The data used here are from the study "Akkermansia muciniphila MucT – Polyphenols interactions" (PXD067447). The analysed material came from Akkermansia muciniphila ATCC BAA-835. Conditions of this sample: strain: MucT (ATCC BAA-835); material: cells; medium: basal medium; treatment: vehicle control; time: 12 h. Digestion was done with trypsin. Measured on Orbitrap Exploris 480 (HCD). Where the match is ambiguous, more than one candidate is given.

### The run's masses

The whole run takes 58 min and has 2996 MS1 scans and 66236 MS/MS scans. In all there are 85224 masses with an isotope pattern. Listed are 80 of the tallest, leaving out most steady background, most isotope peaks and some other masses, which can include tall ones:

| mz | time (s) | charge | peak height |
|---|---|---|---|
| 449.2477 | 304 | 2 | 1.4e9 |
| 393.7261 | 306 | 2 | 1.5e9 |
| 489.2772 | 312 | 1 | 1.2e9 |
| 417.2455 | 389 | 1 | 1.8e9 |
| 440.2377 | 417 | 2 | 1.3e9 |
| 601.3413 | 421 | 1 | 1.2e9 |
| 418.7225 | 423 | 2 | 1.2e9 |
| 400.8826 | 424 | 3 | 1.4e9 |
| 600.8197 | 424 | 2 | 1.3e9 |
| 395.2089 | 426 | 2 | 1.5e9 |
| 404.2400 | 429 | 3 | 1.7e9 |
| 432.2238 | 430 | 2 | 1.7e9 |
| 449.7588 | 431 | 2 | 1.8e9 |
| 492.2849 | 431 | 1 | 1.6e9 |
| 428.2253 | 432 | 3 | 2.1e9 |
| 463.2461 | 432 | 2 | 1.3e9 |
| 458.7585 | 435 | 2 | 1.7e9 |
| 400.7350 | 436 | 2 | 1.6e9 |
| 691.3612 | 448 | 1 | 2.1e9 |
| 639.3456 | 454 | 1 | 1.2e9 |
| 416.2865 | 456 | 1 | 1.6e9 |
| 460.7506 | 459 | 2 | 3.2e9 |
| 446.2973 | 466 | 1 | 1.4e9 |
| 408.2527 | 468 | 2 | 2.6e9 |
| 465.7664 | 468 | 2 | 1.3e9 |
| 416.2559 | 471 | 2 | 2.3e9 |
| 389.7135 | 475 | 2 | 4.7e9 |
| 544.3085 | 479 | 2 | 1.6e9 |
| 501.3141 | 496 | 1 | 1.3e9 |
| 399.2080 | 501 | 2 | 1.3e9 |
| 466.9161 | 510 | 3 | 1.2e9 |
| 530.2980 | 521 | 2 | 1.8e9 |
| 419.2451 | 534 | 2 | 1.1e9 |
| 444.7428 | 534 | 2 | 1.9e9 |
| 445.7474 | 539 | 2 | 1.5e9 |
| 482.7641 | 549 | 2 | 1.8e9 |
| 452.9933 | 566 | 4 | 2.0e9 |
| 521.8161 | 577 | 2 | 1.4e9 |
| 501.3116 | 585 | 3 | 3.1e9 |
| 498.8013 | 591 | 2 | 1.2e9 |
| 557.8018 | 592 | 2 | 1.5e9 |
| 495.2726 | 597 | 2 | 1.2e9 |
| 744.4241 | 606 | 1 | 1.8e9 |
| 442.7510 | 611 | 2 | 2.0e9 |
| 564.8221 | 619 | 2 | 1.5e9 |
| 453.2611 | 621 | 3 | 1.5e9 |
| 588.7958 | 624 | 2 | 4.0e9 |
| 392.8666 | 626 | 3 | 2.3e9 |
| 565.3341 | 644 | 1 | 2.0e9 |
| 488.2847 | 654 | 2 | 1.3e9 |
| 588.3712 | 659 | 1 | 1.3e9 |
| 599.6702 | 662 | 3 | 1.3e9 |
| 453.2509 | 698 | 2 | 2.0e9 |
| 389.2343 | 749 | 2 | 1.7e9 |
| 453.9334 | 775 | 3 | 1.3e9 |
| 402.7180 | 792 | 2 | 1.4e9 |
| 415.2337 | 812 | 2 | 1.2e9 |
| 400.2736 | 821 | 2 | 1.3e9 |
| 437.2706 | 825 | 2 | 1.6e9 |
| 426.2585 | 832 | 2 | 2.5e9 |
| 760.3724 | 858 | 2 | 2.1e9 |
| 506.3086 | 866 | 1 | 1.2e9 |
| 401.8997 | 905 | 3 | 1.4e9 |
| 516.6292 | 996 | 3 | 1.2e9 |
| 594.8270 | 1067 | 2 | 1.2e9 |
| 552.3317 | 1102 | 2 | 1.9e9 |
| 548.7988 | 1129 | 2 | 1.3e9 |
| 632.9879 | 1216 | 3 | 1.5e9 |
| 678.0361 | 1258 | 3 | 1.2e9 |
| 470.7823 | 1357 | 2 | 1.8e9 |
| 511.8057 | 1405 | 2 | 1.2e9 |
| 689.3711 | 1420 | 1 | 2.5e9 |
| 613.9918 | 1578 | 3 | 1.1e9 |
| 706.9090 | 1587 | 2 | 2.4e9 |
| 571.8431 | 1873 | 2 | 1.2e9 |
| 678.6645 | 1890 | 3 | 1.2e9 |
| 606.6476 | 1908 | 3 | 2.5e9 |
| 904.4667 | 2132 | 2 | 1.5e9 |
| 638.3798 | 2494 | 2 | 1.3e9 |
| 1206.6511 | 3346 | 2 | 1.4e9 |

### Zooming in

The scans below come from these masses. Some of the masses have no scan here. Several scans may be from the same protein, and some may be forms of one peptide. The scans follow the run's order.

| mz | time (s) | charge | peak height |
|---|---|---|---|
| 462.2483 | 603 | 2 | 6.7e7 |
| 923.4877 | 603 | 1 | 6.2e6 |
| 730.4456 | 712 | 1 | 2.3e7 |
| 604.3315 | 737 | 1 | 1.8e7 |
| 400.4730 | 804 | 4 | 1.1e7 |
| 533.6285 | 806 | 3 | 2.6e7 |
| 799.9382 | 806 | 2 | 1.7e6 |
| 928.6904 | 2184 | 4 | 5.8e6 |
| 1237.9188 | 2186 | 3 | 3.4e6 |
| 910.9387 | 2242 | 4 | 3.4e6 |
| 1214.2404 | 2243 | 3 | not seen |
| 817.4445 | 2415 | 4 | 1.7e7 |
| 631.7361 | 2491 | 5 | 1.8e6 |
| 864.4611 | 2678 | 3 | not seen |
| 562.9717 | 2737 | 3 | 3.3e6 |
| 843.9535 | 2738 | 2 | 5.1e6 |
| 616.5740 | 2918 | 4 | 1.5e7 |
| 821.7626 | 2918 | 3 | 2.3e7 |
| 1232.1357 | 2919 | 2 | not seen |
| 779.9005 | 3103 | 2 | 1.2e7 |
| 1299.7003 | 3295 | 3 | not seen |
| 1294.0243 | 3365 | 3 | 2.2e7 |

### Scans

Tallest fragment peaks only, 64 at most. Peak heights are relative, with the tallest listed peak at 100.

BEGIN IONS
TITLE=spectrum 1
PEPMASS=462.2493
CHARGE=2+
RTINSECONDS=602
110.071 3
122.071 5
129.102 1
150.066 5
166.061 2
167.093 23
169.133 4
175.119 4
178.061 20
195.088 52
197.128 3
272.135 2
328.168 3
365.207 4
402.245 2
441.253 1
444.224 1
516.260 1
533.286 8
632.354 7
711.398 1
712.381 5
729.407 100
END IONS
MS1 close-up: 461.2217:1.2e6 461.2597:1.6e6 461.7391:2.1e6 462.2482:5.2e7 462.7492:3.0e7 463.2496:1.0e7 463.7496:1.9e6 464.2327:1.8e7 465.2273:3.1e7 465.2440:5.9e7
Assignment: GHPVMLNR
Confidence: 99%
Explained peaks: 110.07 imm H, 167.09 a2+, 169.13 int PV-CO, 175.12 y1+, 195.09 b2+, 197.13 int PV, 272.14 y2-NH3+, 328.17 int PVM, 365.21 y6++, 402.25 y3+, 441.25 int PVML, 516.26 y4-NH3+, 533.29 y4+, 632.35 y5+, 712.38 y6-NH3+, 729.41 y6+

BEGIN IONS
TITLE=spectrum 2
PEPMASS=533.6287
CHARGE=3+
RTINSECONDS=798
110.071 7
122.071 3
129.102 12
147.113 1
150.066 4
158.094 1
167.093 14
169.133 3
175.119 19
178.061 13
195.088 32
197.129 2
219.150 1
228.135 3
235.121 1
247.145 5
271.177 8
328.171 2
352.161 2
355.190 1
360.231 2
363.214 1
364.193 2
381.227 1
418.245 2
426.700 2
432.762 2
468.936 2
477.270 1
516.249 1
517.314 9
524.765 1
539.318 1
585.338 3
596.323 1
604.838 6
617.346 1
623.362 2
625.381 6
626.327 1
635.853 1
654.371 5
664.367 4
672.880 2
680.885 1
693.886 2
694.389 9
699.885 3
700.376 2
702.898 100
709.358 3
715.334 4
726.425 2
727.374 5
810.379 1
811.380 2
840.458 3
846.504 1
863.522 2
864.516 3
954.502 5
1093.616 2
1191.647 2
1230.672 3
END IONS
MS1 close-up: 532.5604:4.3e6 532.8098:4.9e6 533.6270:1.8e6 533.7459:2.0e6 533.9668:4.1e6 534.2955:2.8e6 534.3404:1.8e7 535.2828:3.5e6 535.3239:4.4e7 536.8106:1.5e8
Relative to scan 1, this peptide measures about 675.38 Da heavier. Recurring here: scan 1's b2+ and y1+. Moved by the same mass, divided by the ion's charge: scan 1's y6++ to 702.90 (y12++ here).
Assignment: GHPVMLNRAPTLHR
Confidence: 99%
Explained peaks: 110.07 imm H, 158.09 y1-NH3+, 167.09 a2+, 169.13 int PV-CO, 175.12 y1+, 195.09 b2+, 197.13 int PV, 228.14 int LN, 235.12 int HP, 328.17 int PVM, 468.94 y12+++, 539.32 y9++, 596.32 y10-NH3++, 604.84 y10++, 623.36 y5+, 654.37 y11++, 693.89 y12-H2O++, 702.90 y12++, 1191.65 y10-NH3+

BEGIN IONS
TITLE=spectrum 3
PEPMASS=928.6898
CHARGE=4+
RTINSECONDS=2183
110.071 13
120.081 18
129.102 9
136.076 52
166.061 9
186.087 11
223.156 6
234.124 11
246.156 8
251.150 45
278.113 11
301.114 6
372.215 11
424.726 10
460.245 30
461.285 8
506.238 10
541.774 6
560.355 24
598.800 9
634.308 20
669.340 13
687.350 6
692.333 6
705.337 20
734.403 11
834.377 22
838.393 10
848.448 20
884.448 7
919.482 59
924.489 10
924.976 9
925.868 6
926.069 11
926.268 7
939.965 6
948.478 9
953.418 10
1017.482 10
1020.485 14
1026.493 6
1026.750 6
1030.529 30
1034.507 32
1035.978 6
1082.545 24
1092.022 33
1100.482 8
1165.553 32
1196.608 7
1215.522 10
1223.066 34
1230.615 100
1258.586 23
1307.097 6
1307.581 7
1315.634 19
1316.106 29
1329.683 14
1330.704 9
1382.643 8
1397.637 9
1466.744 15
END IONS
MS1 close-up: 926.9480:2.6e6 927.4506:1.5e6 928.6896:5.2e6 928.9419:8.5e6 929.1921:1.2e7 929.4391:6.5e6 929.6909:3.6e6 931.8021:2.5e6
Assignment: LHPLVC(+71.04)NAYNADFDGDQMAVHVPLSVEAQMEAR
Confidence: 90%
Explained peaks: 110.07 imm H, 120.08 imm F, 136.08 imm Y, 186.09 int NA, 223.16 a2+, 246.16 y2+, 251.15 b2+, 278.11 int YN, 301.11 int NAD, 424.73 b7++, 460.25 b8++, 461.29 b4+, 506.24 y4+, 541.77 b9++, 560.36 b5+, 598.80 b10++, 669.34 int PLVC(+71.04)NA, 705.34 y6+, 734.40 b6+, 834.38 y7+, 848.45 b7+, 884.45 y16++, 919.48 b8+, 939.97 y17-NH3++, 948.48 y17++, 1020.49 y9+, 1034.51 y19++, 1082.55 b9+, 1092.02 y20++, 1165.55 y21++, 1223.07 y22++, 1230.62 y11+, 1258.59 y23++, 1307.10 y24-NH3++, 1329.68 y12+, 1382.64 b12+, 1466.74 y13+

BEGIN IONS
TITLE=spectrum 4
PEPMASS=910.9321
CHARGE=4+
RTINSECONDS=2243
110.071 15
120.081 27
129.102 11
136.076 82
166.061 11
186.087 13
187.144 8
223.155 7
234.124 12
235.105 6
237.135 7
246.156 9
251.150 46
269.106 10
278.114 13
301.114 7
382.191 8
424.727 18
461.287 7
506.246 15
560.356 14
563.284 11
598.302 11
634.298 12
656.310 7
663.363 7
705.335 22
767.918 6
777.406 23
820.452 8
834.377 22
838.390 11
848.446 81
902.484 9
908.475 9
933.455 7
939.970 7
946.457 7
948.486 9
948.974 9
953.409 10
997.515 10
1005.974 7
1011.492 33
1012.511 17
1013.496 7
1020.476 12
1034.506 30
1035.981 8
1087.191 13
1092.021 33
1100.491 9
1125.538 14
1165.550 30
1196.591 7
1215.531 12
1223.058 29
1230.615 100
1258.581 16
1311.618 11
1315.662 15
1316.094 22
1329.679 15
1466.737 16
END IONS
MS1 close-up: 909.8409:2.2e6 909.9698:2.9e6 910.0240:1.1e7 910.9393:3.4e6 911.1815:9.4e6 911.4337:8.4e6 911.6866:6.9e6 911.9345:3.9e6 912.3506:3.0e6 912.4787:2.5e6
Compared with scan 3, this peptide measures about 71.03 Da lighter. Recurring here: that scan's y12+, y13+, y17++, y19++, y20++, y21++, y22++ and y23++. Shifted by that mass, divided by the ion's charge: that scan's b6+ to 663.36, b7+ to 777.41, b8+ to 848.45, b8++ to 424.73, b10++ to 563.28.
Assignment: LHPLVCNAYNADFDGDQMAVHVPLSVEAQMEAR
Confidence: 99%
Explained peaks: 110.07 imm H, 120.08 imm F, 136.08 imm Y, 186.09 int NA, 223.16 a2+, 237.14 int VH, 246.16 y2+, 251.15 b2+, 278.11 int YN, 301.11 int NAD, 424.73 b8++, 461.29 b4+, 506.25 y4+, 560.36 b5+, 563.28 b10++, 598.30 int PLVCNA, 634.30 y5+, 656.31 b12++, 663.36 b6+, 705.34 y6+, 777.41 b7+, 820.45 a8+, 834.38 y7+, 848.45 b8+, 933.46 y8+, 939.97 y17-NH3++, 948.49 y17++, 1020.48 y9+, 1034.51 y19++, 1092.02 y20++, 1125.54 b10+, 1165.55 y21++, 1196.59 b11+, 1223.06 y22++, 1230.62 y11+, 1258.58 y23++, 1311.62 b12+, 1329.68 y12+, 1466.74 y13+

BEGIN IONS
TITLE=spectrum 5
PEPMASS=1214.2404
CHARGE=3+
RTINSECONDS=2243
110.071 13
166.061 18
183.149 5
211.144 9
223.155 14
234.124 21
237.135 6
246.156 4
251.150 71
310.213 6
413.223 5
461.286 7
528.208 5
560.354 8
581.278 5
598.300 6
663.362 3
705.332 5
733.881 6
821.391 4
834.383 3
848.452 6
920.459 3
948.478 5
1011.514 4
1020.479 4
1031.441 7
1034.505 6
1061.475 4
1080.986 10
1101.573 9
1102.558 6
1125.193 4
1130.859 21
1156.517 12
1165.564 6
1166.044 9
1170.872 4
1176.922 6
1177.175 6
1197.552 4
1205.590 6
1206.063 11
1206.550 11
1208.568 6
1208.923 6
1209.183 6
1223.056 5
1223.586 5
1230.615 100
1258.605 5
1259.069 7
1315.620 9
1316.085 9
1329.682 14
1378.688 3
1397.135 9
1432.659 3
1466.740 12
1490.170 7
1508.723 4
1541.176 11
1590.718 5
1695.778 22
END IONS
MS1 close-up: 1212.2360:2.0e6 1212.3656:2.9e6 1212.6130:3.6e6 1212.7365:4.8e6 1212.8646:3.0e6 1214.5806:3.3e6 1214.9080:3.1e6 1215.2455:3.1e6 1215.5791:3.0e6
The same neutral mass as scan 4, in a different charge state and at about the same time. Recurring here: scan 4's y11+, y12+, y13+, y17++, y19++, y21++, y22++ and y23++.
Assignment: LHPLVCNAYNADFDGDQMAVHVPLSVEAQMEAR
Confidence: 99%
Explained peaks: 110.07 imm H, 183.15 int PL-CO, 211.14 int PL, 223.16 a2+, 237.14 int VH, 246.16 y2+, 251.15 b2+, 310.21 int PLV, 413.22 int PLVC, 461.29 b4+, 560.35 b5+, 598.30 int PLVCNA, 663.36 b6+, 705.33 y6+, 733.88 y13++, 834.38 y7+, 848.45 b8+, 948.48 y17++, 1011.51 b9+, 1020.48 y9+, 1034.51 y19++, 1130.86 y31+++, 1156.52 b21++, 1165.56 y21++, 1197.55 b22-NH3++, 1206.06 b22++, 1208.57 precursor-NH3+++, 1223.06 y22++, 1230.62 y11+, 1258.61 y23++, 1315.62 y24++, 1329.68 y12+, 1397.14 y25++, 1432.66 y26++, 1466.74 y13+, 1541.18 y28++, 1590.72 y29++, 1695.78 y31++

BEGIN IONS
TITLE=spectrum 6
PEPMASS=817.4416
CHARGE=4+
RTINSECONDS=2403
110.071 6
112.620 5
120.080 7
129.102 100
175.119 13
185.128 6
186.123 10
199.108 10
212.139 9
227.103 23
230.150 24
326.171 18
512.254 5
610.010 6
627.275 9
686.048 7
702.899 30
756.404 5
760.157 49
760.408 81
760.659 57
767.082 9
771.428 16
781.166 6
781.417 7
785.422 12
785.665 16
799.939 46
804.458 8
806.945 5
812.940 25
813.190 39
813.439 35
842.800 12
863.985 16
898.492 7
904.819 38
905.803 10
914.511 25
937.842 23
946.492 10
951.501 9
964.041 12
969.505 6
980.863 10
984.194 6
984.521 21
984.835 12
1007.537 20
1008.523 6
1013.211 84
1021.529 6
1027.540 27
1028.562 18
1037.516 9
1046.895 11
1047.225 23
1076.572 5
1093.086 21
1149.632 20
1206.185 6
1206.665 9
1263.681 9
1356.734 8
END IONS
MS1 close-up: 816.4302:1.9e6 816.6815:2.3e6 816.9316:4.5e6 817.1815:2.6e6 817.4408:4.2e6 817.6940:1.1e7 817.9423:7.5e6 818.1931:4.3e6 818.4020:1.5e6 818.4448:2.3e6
Assignment: KTPEVWDILEEVTKGHPVMLNRAPTLHR
Confidence: 99%
Explained peaks: 110.07 imm H, 175.12 y1+, 186.12 int KG, 199.11 int TP, 212.14 b2-H2O+, 227.10 int PE, 230.15 b2+, 326.17 int PEV, 512.25 int PEVW, 610.01 y16+++, 627.28 int PEVWD, 686.05 y18+++, 702.90 y12++, 760.16 y26++++, 760.41 y26++++ 13C, 760.66 y26++++ 13C2, 771.43 y13++, 785.42 y27++++, 799.94 y14++, 804.46 y21+++, 812.94 precursor-H2O++++, 813.19 precursor-NH3++++, 813.44 precursor-NH3++++ 13C, 842.80 y22+++, 863.99 y15++, 904.82 y23+++, 914.51 y16++, 937.84 y24+++, 951.50 b8-H2O+, 964.04 y17++, 969.51 b8+, 980.86 y25+++, 1013.21 y26+++, 1021.53 b18-NH3++, 1028.56 y18++, 1046.90 y27+++, 1047.23 y27+++ 13C, 1093.09 y19++, 1149.63 y20++, 1206.19 y21++, 1263.68 y22++, 1356.73 y23++

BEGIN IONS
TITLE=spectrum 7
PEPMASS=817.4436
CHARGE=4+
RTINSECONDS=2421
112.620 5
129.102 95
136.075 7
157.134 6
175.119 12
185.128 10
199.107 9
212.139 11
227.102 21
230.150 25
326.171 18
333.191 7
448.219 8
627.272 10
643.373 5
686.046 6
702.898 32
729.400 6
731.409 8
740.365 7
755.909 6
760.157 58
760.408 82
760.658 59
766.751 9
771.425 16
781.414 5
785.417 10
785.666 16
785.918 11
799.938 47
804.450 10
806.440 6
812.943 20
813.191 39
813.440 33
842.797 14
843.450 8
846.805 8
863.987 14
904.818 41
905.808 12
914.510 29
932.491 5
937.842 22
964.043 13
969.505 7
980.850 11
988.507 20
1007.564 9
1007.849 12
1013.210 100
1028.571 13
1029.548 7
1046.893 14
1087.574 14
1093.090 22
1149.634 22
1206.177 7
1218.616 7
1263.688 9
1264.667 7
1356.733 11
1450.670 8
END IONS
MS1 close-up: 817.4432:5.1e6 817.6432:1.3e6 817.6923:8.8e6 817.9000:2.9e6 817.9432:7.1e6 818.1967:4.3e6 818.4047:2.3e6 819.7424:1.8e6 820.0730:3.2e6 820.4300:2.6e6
The same precursor as scan 6 and at about the same time. Recurring here: that scan's y23++, y23+++, y24+++, y25+++, y26+++, y26++++, y27+++ and y27++++.
Assignment: KTPEVWDILEEVTKGHPVMLNRAPTLHR
Confidence: 99%
Explained peaks: 175.12 y1+, 199.11 int TP, 212.14 b2-H2O+, 227.10 int PE, 230.15 b2+, 326.17 int PEV, 686.05 y18+++, 702.90 y12++, 740.37 int PEVWDI, 760.16 y26++++, 760.41 y26++++ 13C, 760.66 y26++++ 13C2, 766.75 y20+++, 771.43 y13++, 785.42 y27++++, 785.67 y27++++ 13C, 785.92 y27++++ 13C2, 799.94 y14++, 804.45 y21+++, 812.94 precursor-H2O++++, 813.19 precursor-NH3++++, 813.44 precursor-NH3++++ 13C, 842.80 y22+++, 863.99 y15++, 904.82 y23+++, 914.51 y16++, 937.84 y24+++, 964.04 y17++, 969.51 b8+, 980.85 y25+++, 1013.21 y26+++, 1028.57 y18++, 1046.89 y27+++, 1093.09 y19++, 1149.63 y20++, 1206.18 y21++, 1263.69 y22++, 1356.73 y23++
Probable co-eluting peptide: IACEMVEQGLIDWK [z=2] - 185.13 b2+, 333.19 y2+, 448.22 y3+, 731.41 y6+, 988.51 y8+, 1087.57 y9+, 1218.62 y10+, 1450.67 y12+

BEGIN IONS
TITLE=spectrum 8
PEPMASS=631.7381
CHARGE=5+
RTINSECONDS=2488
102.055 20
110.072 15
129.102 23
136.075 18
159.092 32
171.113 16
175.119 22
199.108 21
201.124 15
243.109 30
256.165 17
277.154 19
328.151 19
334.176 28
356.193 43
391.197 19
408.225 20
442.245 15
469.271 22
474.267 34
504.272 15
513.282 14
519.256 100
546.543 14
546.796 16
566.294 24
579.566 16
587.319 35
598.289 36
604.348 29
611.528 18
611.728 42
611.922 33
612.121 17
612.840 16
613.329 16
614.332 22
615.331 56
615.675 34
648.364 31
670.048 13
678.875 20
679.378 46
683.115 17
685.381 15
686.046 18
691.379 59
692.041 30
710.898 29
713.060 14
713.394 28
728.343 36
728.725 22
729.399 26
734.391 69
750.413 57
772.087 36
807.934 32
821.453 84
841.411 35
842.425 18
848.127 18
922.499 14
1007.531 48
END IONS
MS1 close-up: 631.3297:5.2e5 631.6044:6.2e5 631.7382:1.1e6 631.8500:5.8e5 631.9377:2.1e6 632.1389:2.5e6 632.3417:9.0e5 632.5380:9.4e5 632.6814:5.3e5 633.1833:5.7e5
Assignment: TPEVWDILEEVTKGHPVM(+15.99)LNRAPTLHR
Confidence: 90%
Explained peaks: 102.06 imm E, 110.07 imm H, 159.09 imm W, 171.11 a2+, 175.12 y1+, 199.11 b2+, 328.15 b3+, 474.27 y12+++, 611.53 y26^5, 611.73 y26^5 13C, 612.84 y10++, 648.36 y17+++, 691.38 y18+++, 710.90 y12++, 734.39 y19+++, 772.09 y20+++, 807.93 y14++, 841.41 b7+, 848.13 y22+++

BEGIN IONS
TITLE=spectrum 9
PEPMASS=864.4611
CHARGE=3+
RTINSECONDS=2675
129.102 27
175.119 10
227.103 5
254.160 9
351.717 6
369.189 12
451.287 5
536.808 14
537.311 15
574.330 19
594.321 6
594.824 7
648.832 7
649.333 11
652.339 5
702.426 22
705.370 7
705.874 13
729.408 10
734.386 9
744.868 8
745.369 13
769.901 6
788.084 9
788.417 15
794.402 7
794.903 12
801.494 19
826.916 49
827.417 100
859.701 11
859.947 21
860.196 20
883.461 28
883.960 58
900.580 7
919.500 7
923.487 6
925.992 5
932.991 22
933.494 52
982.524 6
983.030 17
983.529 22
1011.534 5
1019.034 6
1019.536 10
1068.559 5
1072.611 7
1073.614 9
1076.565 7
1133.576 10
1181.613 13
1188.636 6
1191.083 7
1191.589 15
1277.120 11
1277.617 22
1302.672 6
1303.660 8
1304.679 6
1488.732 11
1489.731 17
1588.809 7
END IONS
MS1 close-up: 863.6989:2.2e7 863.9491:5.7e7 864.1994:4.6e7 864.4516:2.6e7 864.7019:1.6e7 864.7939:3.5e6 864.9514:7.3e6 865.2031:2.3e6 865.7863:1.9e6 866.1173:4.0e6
Relative to scan 6, this peptide measures about 675.38 Da lighter. Shared peaks include that scan's y1+. Moved by the same mass, divided by the ion's charge: that scan's y22++ to 925.99 (y16++ here), y23++ to 1019.03 (y17++ here).
Assignment: KTPEVWDILEEVTKGHPVMLNR
Confidence: 90%
Explained peaks: 175.12 y1+, 729.41 y6+, 923.49 y8+, 925.99 y16++, 1019.03 y17++, 1019.54 y17++ 13C, 1068.56 y18++, 1181.61 y20++

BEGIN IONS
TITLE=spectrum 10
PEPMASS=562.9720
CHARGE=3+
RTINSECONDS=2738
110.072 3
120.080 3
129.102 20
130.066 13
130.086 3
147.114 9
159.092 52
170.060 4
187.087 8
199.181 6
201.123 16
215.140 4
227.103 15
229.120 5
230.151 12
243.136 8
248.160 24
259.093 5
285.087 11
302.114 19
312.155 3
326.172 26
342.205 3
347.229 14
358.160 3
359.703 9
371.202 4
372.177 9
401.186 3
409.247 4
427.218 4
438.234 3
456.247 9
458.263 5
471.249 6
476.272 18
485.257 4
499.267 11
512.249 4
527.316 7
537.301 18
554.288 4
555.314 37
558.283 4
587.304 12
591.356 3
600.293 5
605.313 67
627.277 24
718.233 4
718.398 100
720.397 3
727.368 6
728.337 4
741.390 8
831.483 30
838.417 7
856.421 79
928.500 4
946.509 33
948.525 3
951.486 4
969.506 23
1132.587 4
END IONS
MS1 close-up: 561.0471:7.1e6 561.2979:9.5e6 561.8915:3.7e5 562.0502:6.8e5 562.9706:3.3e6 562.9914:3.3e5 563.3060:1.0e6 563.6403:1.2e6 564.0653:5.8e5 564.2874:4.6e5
Against scan 6, this peptide measures about 1579.84 Da lighter. Recurring here: that scan's b2+ and b8+. Moved by the same mass, divided by the ion's charge: that scan's y20++ to 359.70 (y6++ here).
Assignment: KTPEVWDILEEVTK
Confidence: 99%
Explained peaks: 129.10 y1-H2O+, 130.09 y1-NH3+, 147.11 y1+, 159.09 imm W, 201.12 int VT, 215.14 int LE-CO, 227.10 int PE, 229.12 int EV, 230.15 b2+, 243.14 int LE, 248.16 y2+, 259.09 int EE, 302.11 int WD, 326.17 int PEV, 342.21 int DIL, 347.23 y3+, 358.16 int EEV, 359.70 y6++, 371.20 b6++, 372.18 int LEE, 427.22 int TPEV, 438.23 b4-H2O+, 456.25 b4+, 458.26 y4-H2O+, 476.27 y4+, 485.26 b8++, 512.25 int PEVW, 527.32 a5+, 537.30 b5-H2O+, 555.31 b5+, 558.28 y9-NH3++, 587.30 y5-H2O+, 605.31 y5+, 627.28 int PEVWD, 718.40 y6+, 741.39 b6+, 831.48 y7+, 838.42 b7-H2O+, 856.42 b7+, 928.50 y8-H2O+, 946.51 y8+, 951.49 b8-H2O+, 969.51 b8+, 1132.59 y9+

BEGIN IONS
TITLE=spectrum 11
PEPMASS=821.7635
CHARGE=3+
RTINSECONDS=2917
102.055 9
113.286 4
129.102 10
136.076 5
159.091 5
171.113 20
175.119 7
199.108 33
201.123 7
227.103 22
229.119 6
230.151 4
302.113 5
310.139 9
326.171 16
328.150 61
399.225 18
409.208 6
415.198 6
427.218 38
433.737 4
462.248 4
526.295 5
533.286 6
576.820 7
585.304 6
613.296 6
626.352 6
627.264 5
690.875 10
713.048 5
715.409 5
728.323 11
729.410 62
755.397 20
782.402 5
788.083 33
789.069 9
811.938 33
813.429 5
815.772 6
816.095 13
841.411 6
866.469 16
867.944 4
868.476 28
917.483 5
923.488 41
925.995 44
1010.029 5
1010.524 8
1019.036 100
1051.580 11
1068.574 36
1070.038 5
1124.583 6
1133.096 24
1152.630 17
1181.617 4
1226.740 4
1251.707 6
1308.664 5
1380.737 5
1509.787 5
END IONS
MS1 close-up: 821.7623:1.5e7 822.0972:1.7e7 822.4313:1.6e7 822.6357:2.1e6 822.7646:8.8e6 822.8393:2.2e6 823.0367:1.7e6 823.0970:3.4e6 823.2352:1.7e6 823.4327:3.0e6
Relative to scan 9, the neutral mass is about 128.09 Da lighter. Shared peaks include scan 9's y1+, y6+, y8+, y16++, y17++, y18++ and y20++.
Assignment: TPEVWDILEEVTKGHPVMLNR
Confidence: 99%
Explained peaks: 102.06 imm E, 159.09 imm W, 171.11 a2+, 175.12 y1+, 199.11 b2+, 201.12 int VT, 227.10 int PE, 229.12 int EV, 230.15 int TK, 302.11 int WD, 310.14 b3-H2O+, 326.17 int PEV, 328.15 b3+, 399.23 a4+, 409.21 b4-H2O+, 415.20 int EVW, 427.22 b4+, 433.74 y7++, 462.25 y8++, 526.30 y9++, 533.29 y4+, 576.82 y10++, 585.30 a5+, 613.30 b5+, 626.35 y11++, 690.88 y12++, 728.32 b6+, 729.41 y6+, 755.40 y13++, 788.08 y20+++, 811.94 y14++, 816.10 precursor-NH3+++, 841.41 b7+, 866.47 y7+, 867.94 b15++, 868.48 y15++, 917.48 y16-NH3++, 923.49 y8+, 926.00 y16++, 1010.03 y17-H2O++, 1010.52 y17-NH3++, 1019.04 y17++, 1051.58 y9+, 1068.57 y18++, 1124.58 y19-NH3++, 1133.10 y19++, 1152.63 y10+, 1181.62 y20++, 1251.71 y11+, 1380.74 y12+, 1509.79 y13+

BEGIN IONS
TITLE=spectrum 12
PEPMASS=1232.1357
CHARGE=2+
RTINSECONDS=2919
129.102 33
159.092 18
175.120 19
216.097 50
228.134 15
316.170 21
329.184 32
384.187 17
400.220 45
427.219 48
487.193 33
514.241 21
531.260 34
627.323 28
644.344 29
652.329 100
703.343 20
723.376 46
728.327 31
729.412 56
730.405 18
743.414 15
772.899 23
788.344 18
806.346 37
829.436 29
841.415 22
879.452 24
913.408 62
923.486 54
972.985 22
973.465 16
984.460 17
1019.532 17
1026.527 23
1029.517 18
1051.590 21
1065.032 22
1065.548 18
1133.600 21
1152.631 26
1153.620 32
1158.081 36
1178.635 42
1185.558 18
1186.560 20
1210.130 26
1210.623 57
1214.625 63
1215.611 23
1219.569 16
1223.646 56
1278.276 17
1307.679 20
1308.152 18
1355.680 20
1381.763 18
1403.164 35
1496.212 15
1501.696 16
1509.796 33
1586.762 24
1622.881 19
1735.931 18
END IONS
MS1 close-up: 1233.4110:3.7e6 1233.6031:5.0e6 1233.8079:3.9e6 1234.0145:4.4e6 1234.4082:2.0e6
Same neutral mass as scan 11, in a different charge state and at about the same time. Shared peaks include that scan's b6+, b7+, y1+, y6+, y8+, y9+, y10+ and y13+.
Assignment: TPEVWDILEEVTKGHPVMLNR
Confidence: 90%
Explained peaks: 159.09 imm W, 175.12 y1+, 427.22 b4+, 728.33 b6+, 729.41 y6+, 841.42 b7+, 923.49 y8+, 1051.59 y9+, 1152.63 y10+, 1223.65 precursor-NH3++, 1509.80 y13+, 1622.88 y14+

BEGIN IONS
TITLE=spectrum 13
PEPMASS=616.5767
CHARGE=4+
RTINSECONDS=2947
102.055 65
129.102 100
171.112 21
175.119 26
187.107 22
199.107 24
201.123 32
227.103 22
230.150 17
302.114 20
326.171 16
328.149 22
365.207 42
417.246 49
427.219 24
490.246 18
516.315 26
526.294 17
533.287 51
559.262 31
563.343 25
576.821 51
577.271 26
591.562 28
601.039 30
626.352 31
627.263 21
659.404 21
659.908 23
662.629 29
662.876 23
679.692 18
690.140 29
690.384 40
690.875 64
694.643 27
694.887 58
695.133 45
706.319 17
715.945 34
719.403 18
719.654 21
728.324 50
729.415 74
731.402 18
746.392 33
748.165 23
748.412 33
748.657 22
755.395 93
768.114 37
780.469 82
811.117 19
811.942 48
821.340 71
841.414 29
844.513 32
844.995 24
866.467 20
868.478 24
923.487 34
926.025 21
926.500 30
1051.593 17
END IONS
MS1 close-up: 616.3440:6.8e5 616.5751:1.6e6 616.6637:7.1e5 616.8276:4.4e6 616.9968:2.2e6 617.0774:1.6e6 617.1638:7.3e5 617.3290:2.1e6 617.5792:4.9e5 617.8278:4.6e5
Same neutral mass as scan 11, at another charge. The peaks in common include scan 11's y9+, y9++, y10++, y11++, y12++, y13++, y14++ and y15++.
Assignment: TPEVWDILEEVTKGHPVMLNR
Confidence: 99%
Explained peaks: 102.06 imm E, 171.11 a2+, 175.12 y1+, 199.11 b2+, 326.17 int PEV, 328.15 b3+, 365.21 y6++, 427.22 b4+, 526.29 y9++, 533.29 y4+, 576.82 y10++, 626.35 y11++, 679.69 y17+++, 690.88 y12++, 728.32 b6+, 729.42 y6+, 746.39 y13-H2O++, 755.40 y13++, 811.94 y14++, 841.41 b7+, 866.47 y7+, 868.48 y15++, 923.49 y8+, 1051.59 y9+

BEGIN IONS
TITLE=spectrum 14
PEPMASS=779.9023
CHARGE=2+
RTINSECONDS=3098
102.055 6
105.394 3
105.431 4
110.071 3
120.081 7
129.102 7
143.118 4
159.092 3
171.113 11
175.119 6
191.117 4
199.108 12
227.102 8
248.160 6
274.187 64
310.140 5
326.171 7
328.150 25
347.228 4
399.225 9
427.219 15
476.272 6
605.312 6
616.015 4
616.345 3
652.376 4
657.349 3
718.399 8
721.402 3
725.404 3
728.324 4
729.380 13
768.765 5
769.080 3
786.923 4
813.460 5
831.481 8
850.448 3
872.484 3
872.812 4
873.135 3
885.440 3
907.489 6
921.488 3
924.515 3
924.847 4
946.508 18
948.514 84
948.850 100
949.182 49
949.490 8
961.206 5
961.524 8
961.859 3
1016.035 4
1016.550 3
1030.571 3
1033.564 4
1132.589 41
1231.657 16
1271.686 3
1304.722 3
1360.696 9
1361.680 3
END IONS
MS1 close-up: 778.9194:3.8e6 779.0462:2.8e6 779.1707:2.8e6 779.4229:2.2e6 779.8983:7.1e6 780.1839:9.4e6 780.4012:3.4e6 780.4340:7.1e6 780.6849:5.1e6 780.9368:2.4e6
Against scan 10, this peptide measures about 128.10 Da lighter. Recurring here: scan 10's y2+, y3+, y4+, y5+, y6+, y7+, y8+ and y9+. Moved by the same mass: that scan's b4+ to 328.15 (b3+ here), b5+ to 427.22 (b4+ here), b7+ to 728.32 (b6+ here).
Assignment: TPEVWDILEEVTK
Confidence: 99%
Explained peaks: 102.06 imm E, 129.10 y1-H2O+, 159.09 imm W, 171.11 a2+, 199.11 b2+, 248.16 y2+, 310.14 b3-H2O+, 326.17 int PEV, 328.15 b3+, 347.23 y3+, 399.23 a4+, 427.22 b4+, 476.27 y4+, 605.31 y5+, 718.40 y6+, 728.32 b6+, 729.38 y12++, 831.48 y7+, 946.51 y8+, 1132.59 y9+, 1231.66 y10+, 1360.70 y11+

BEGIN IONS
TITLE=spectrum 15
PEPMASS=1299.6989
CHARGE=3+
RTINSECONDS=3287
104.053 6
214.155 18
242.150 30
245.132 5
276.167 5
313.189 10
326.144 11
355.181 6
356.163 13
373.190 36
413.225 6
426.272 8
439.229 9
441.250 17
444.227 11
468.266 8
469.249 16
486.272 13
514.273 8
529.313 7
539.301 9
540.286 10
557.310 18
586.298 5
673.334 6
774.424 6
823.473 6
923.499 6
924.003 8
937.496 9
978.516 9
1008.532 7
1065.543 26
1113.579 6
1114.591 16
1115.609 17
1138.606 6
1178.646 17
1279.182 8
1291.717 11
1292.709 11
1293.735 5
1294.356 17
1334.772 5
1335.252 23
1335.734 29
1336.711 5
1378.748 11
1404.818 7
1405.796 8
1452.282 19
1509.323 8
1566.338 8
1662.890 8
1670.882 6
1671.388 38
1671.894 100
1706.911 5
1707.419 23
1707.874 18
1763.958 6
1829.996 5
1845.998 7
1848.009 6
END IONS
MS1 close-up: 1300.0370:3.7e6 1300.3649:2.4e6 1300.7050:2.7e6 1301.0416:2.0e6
Assignment: QLMLAPNNIFSPASGKPIATPTQDIILGAYFLTHTR
Confidence: 90%
Explained peaks: 104.05 imm M, 214.16 a2+, 242.15 b2+, 276.17 y2+, 326.14 int PNN, 355.18 b3-H2O+, 356.16 b3-NH3+, 373.19 b3+, 413.23 y3+, 439.23 int PNNI, 468.27 b4-H2O+, 469.25 y7++, 486.27 b4+, 514.27 y4+, 529.31 a5+, 539.30 b5-H2O+, 540.29 b5-NH3+, 557.31 b5+, 586.30 int PNNIF, 673.33 int PNNIFS, 774.42 y6+, 923.50 y16++, 924.00 y16++ 13C, 937.50 y7+, 978.52 b9-NH3+, 1008.53 y8+, 1065.54 y9+, 1114.59 y20++, 1178.65 y10+, 1291.72 y11+, 1404.82 y12+, 1670.88 y31++, 1846.00 y16+

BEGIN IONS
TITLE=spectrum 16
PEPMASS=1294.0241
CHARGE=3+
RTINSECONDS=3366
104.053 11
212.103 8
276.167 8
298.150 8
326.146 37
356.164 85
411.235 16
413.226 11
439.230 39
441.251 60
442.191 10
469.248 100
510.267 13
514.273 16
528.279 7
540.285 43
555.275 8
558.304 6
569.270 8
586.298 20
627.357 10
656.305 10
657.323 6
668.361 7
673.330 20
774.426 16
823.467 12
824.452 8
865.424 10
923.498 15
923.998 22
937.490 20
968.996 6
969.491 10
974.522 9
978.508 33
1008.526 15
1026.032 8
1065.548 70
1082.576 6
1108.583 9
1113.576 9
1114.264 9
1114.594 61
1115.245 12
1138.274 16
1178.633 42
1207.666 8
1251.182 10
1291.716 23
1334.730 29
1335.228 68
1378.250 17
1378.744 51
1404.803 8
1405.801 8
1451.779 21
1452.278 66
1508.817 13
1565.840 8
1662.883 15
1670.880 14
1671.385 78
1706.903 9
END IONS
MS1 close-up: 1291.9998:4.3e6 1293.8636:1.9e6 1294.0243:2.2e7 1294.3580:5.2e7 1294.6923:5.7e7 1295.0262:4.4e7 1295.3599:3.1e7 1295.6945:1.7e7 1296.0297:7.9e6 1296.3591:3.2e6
Relative to scan 15, this peptide measures about 17.02 Da lighter. Recurring here: scan 15's y7+, y8+, y9+, y10+, y11+, y12+, y16++ and y31++. Shifted by that mass: that scan's b3+ to 356.16, b4+ to 469.25, b5+ to 540.29.
Assignment: (-17.03)-QLMLAPNNIFSPASGKPIATPTQDIILGAYFLTHTR
Confidence: 99%
Explained peaks: 104.05 imm M, 212.10 int PN, 276.17 y2+, 326.15 int PNN, 356.16 b3+, 413.23 y3+, 439.23 int PNNI, 441.25 a4+, 442.19 int PTQD, 469.25 b4+, 514.27 y4+, 540.29 b5+, 555.28 int PTQDI, 586.30 int PNNIF, 627.36 y5+, 668.36 int PTQDII, 673.33 int PNNIFS, 774.43 y6+, 824.45 y14++, 865.42 b8+, 923.50 y16++, 924.00 y16++ 13C, 937.49 y7+, 978.51 b9+, 1008.53 y8+, 1065.55 y9+, 1108.58 b22-NH3++, 1178.63 y10+, 1291.72 y11+, 1334.73 y25++, 1335.23 y25++ 13C, 1378.25 y26++, 1378.74 y26++ 13C, 1404.80 y12+, 1405.80 y12+ 13C, 1451.78 y27++, 1452.28 y27++ 13C, 1670.88 y31++

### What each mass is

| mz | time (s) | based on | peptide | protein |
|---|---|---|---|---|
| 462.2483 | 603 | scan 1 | GHPVMLNR | rpoC |
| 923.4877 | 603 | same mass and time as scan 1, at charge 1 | GHPVMLNR | rpoC |
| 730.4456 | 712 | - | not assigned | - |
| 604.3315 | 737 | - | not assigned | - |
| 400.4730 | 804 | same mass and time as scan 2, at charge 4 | GHPVMLNRAPTLHR | rpoC |
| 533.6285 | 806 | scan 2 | GHPVMLNRAPTLHR | rpoC |
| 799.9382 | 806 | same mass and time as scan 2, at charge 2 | GHPVMLNRAPTLHR | rpoC |
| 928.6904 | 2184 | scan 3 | LHPLVC(+71.04)NAYNADFDGDQMAVHVPLSVEAQMEAR | rpoC |
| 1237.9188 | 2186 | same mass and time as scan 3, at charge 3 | LHPLVC(+71.04)NAYNADFDGDQMAVHVPLSVEAQMEAR | rpoC |
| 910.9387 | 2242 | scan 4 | LHPLVCNAYNADFDGDQMAVHVPLSVEAQMEAR | rpoC |
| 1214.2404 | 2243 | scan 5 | LHPLVCNAYNADFDGDQMAVHVPLSVEAQMEAR | rpoC |
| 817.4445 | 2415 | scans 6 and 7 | KTPEVWDILEEVTKGHPVMLNRAPTLHR | rpoC |
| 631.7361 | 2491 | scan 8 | TPEVWDILEEVTKGHPVM(+15.99)LNRAPTLHR | rpoC |
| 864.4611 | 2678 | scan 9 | KTPEVWDILEEVTKGHPVMLNR | rpoC |
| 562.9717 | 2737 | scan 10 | KTPEVWDILEEVTK | rpoC |
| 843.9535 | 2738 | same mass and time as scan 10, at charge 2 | KTPEVWDILEEVTK | rpoC |
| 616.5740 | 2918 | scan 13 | TPEVWDILEEVTKGHPVMLNR | rpoC |
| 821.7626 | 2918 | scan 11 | TPEVWDILEEVTKGHPVMLNR | rpoC |
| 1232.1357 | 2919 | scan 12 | TPEVWDILEEVTKGHPVMLNR | rpoC |
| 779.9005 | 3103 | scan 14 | TPEVWDILEEVTK | rpoC |
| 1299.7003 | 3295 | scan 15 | QLMLAPNNIFSPASGKPIATPTQDIILGAYFLTHTR | rpoC |
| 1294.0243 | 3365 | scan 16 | (-17.03)-QLMLAPNNIFSPASGKPIATPTQDIILGAYFLTHTR | rpoC |

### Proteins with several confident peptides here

- Scans 1, 2, 3, 4, 5, 6, 7, 8, 9, 10, 11, 12, 13, 14, 15 and 16: 10 peptides of DNA-directed RNA polymerase subunit beta' (rpoC, B2UQY1). These scans cover residues 408-435 and 453-521 of its 1398 residues.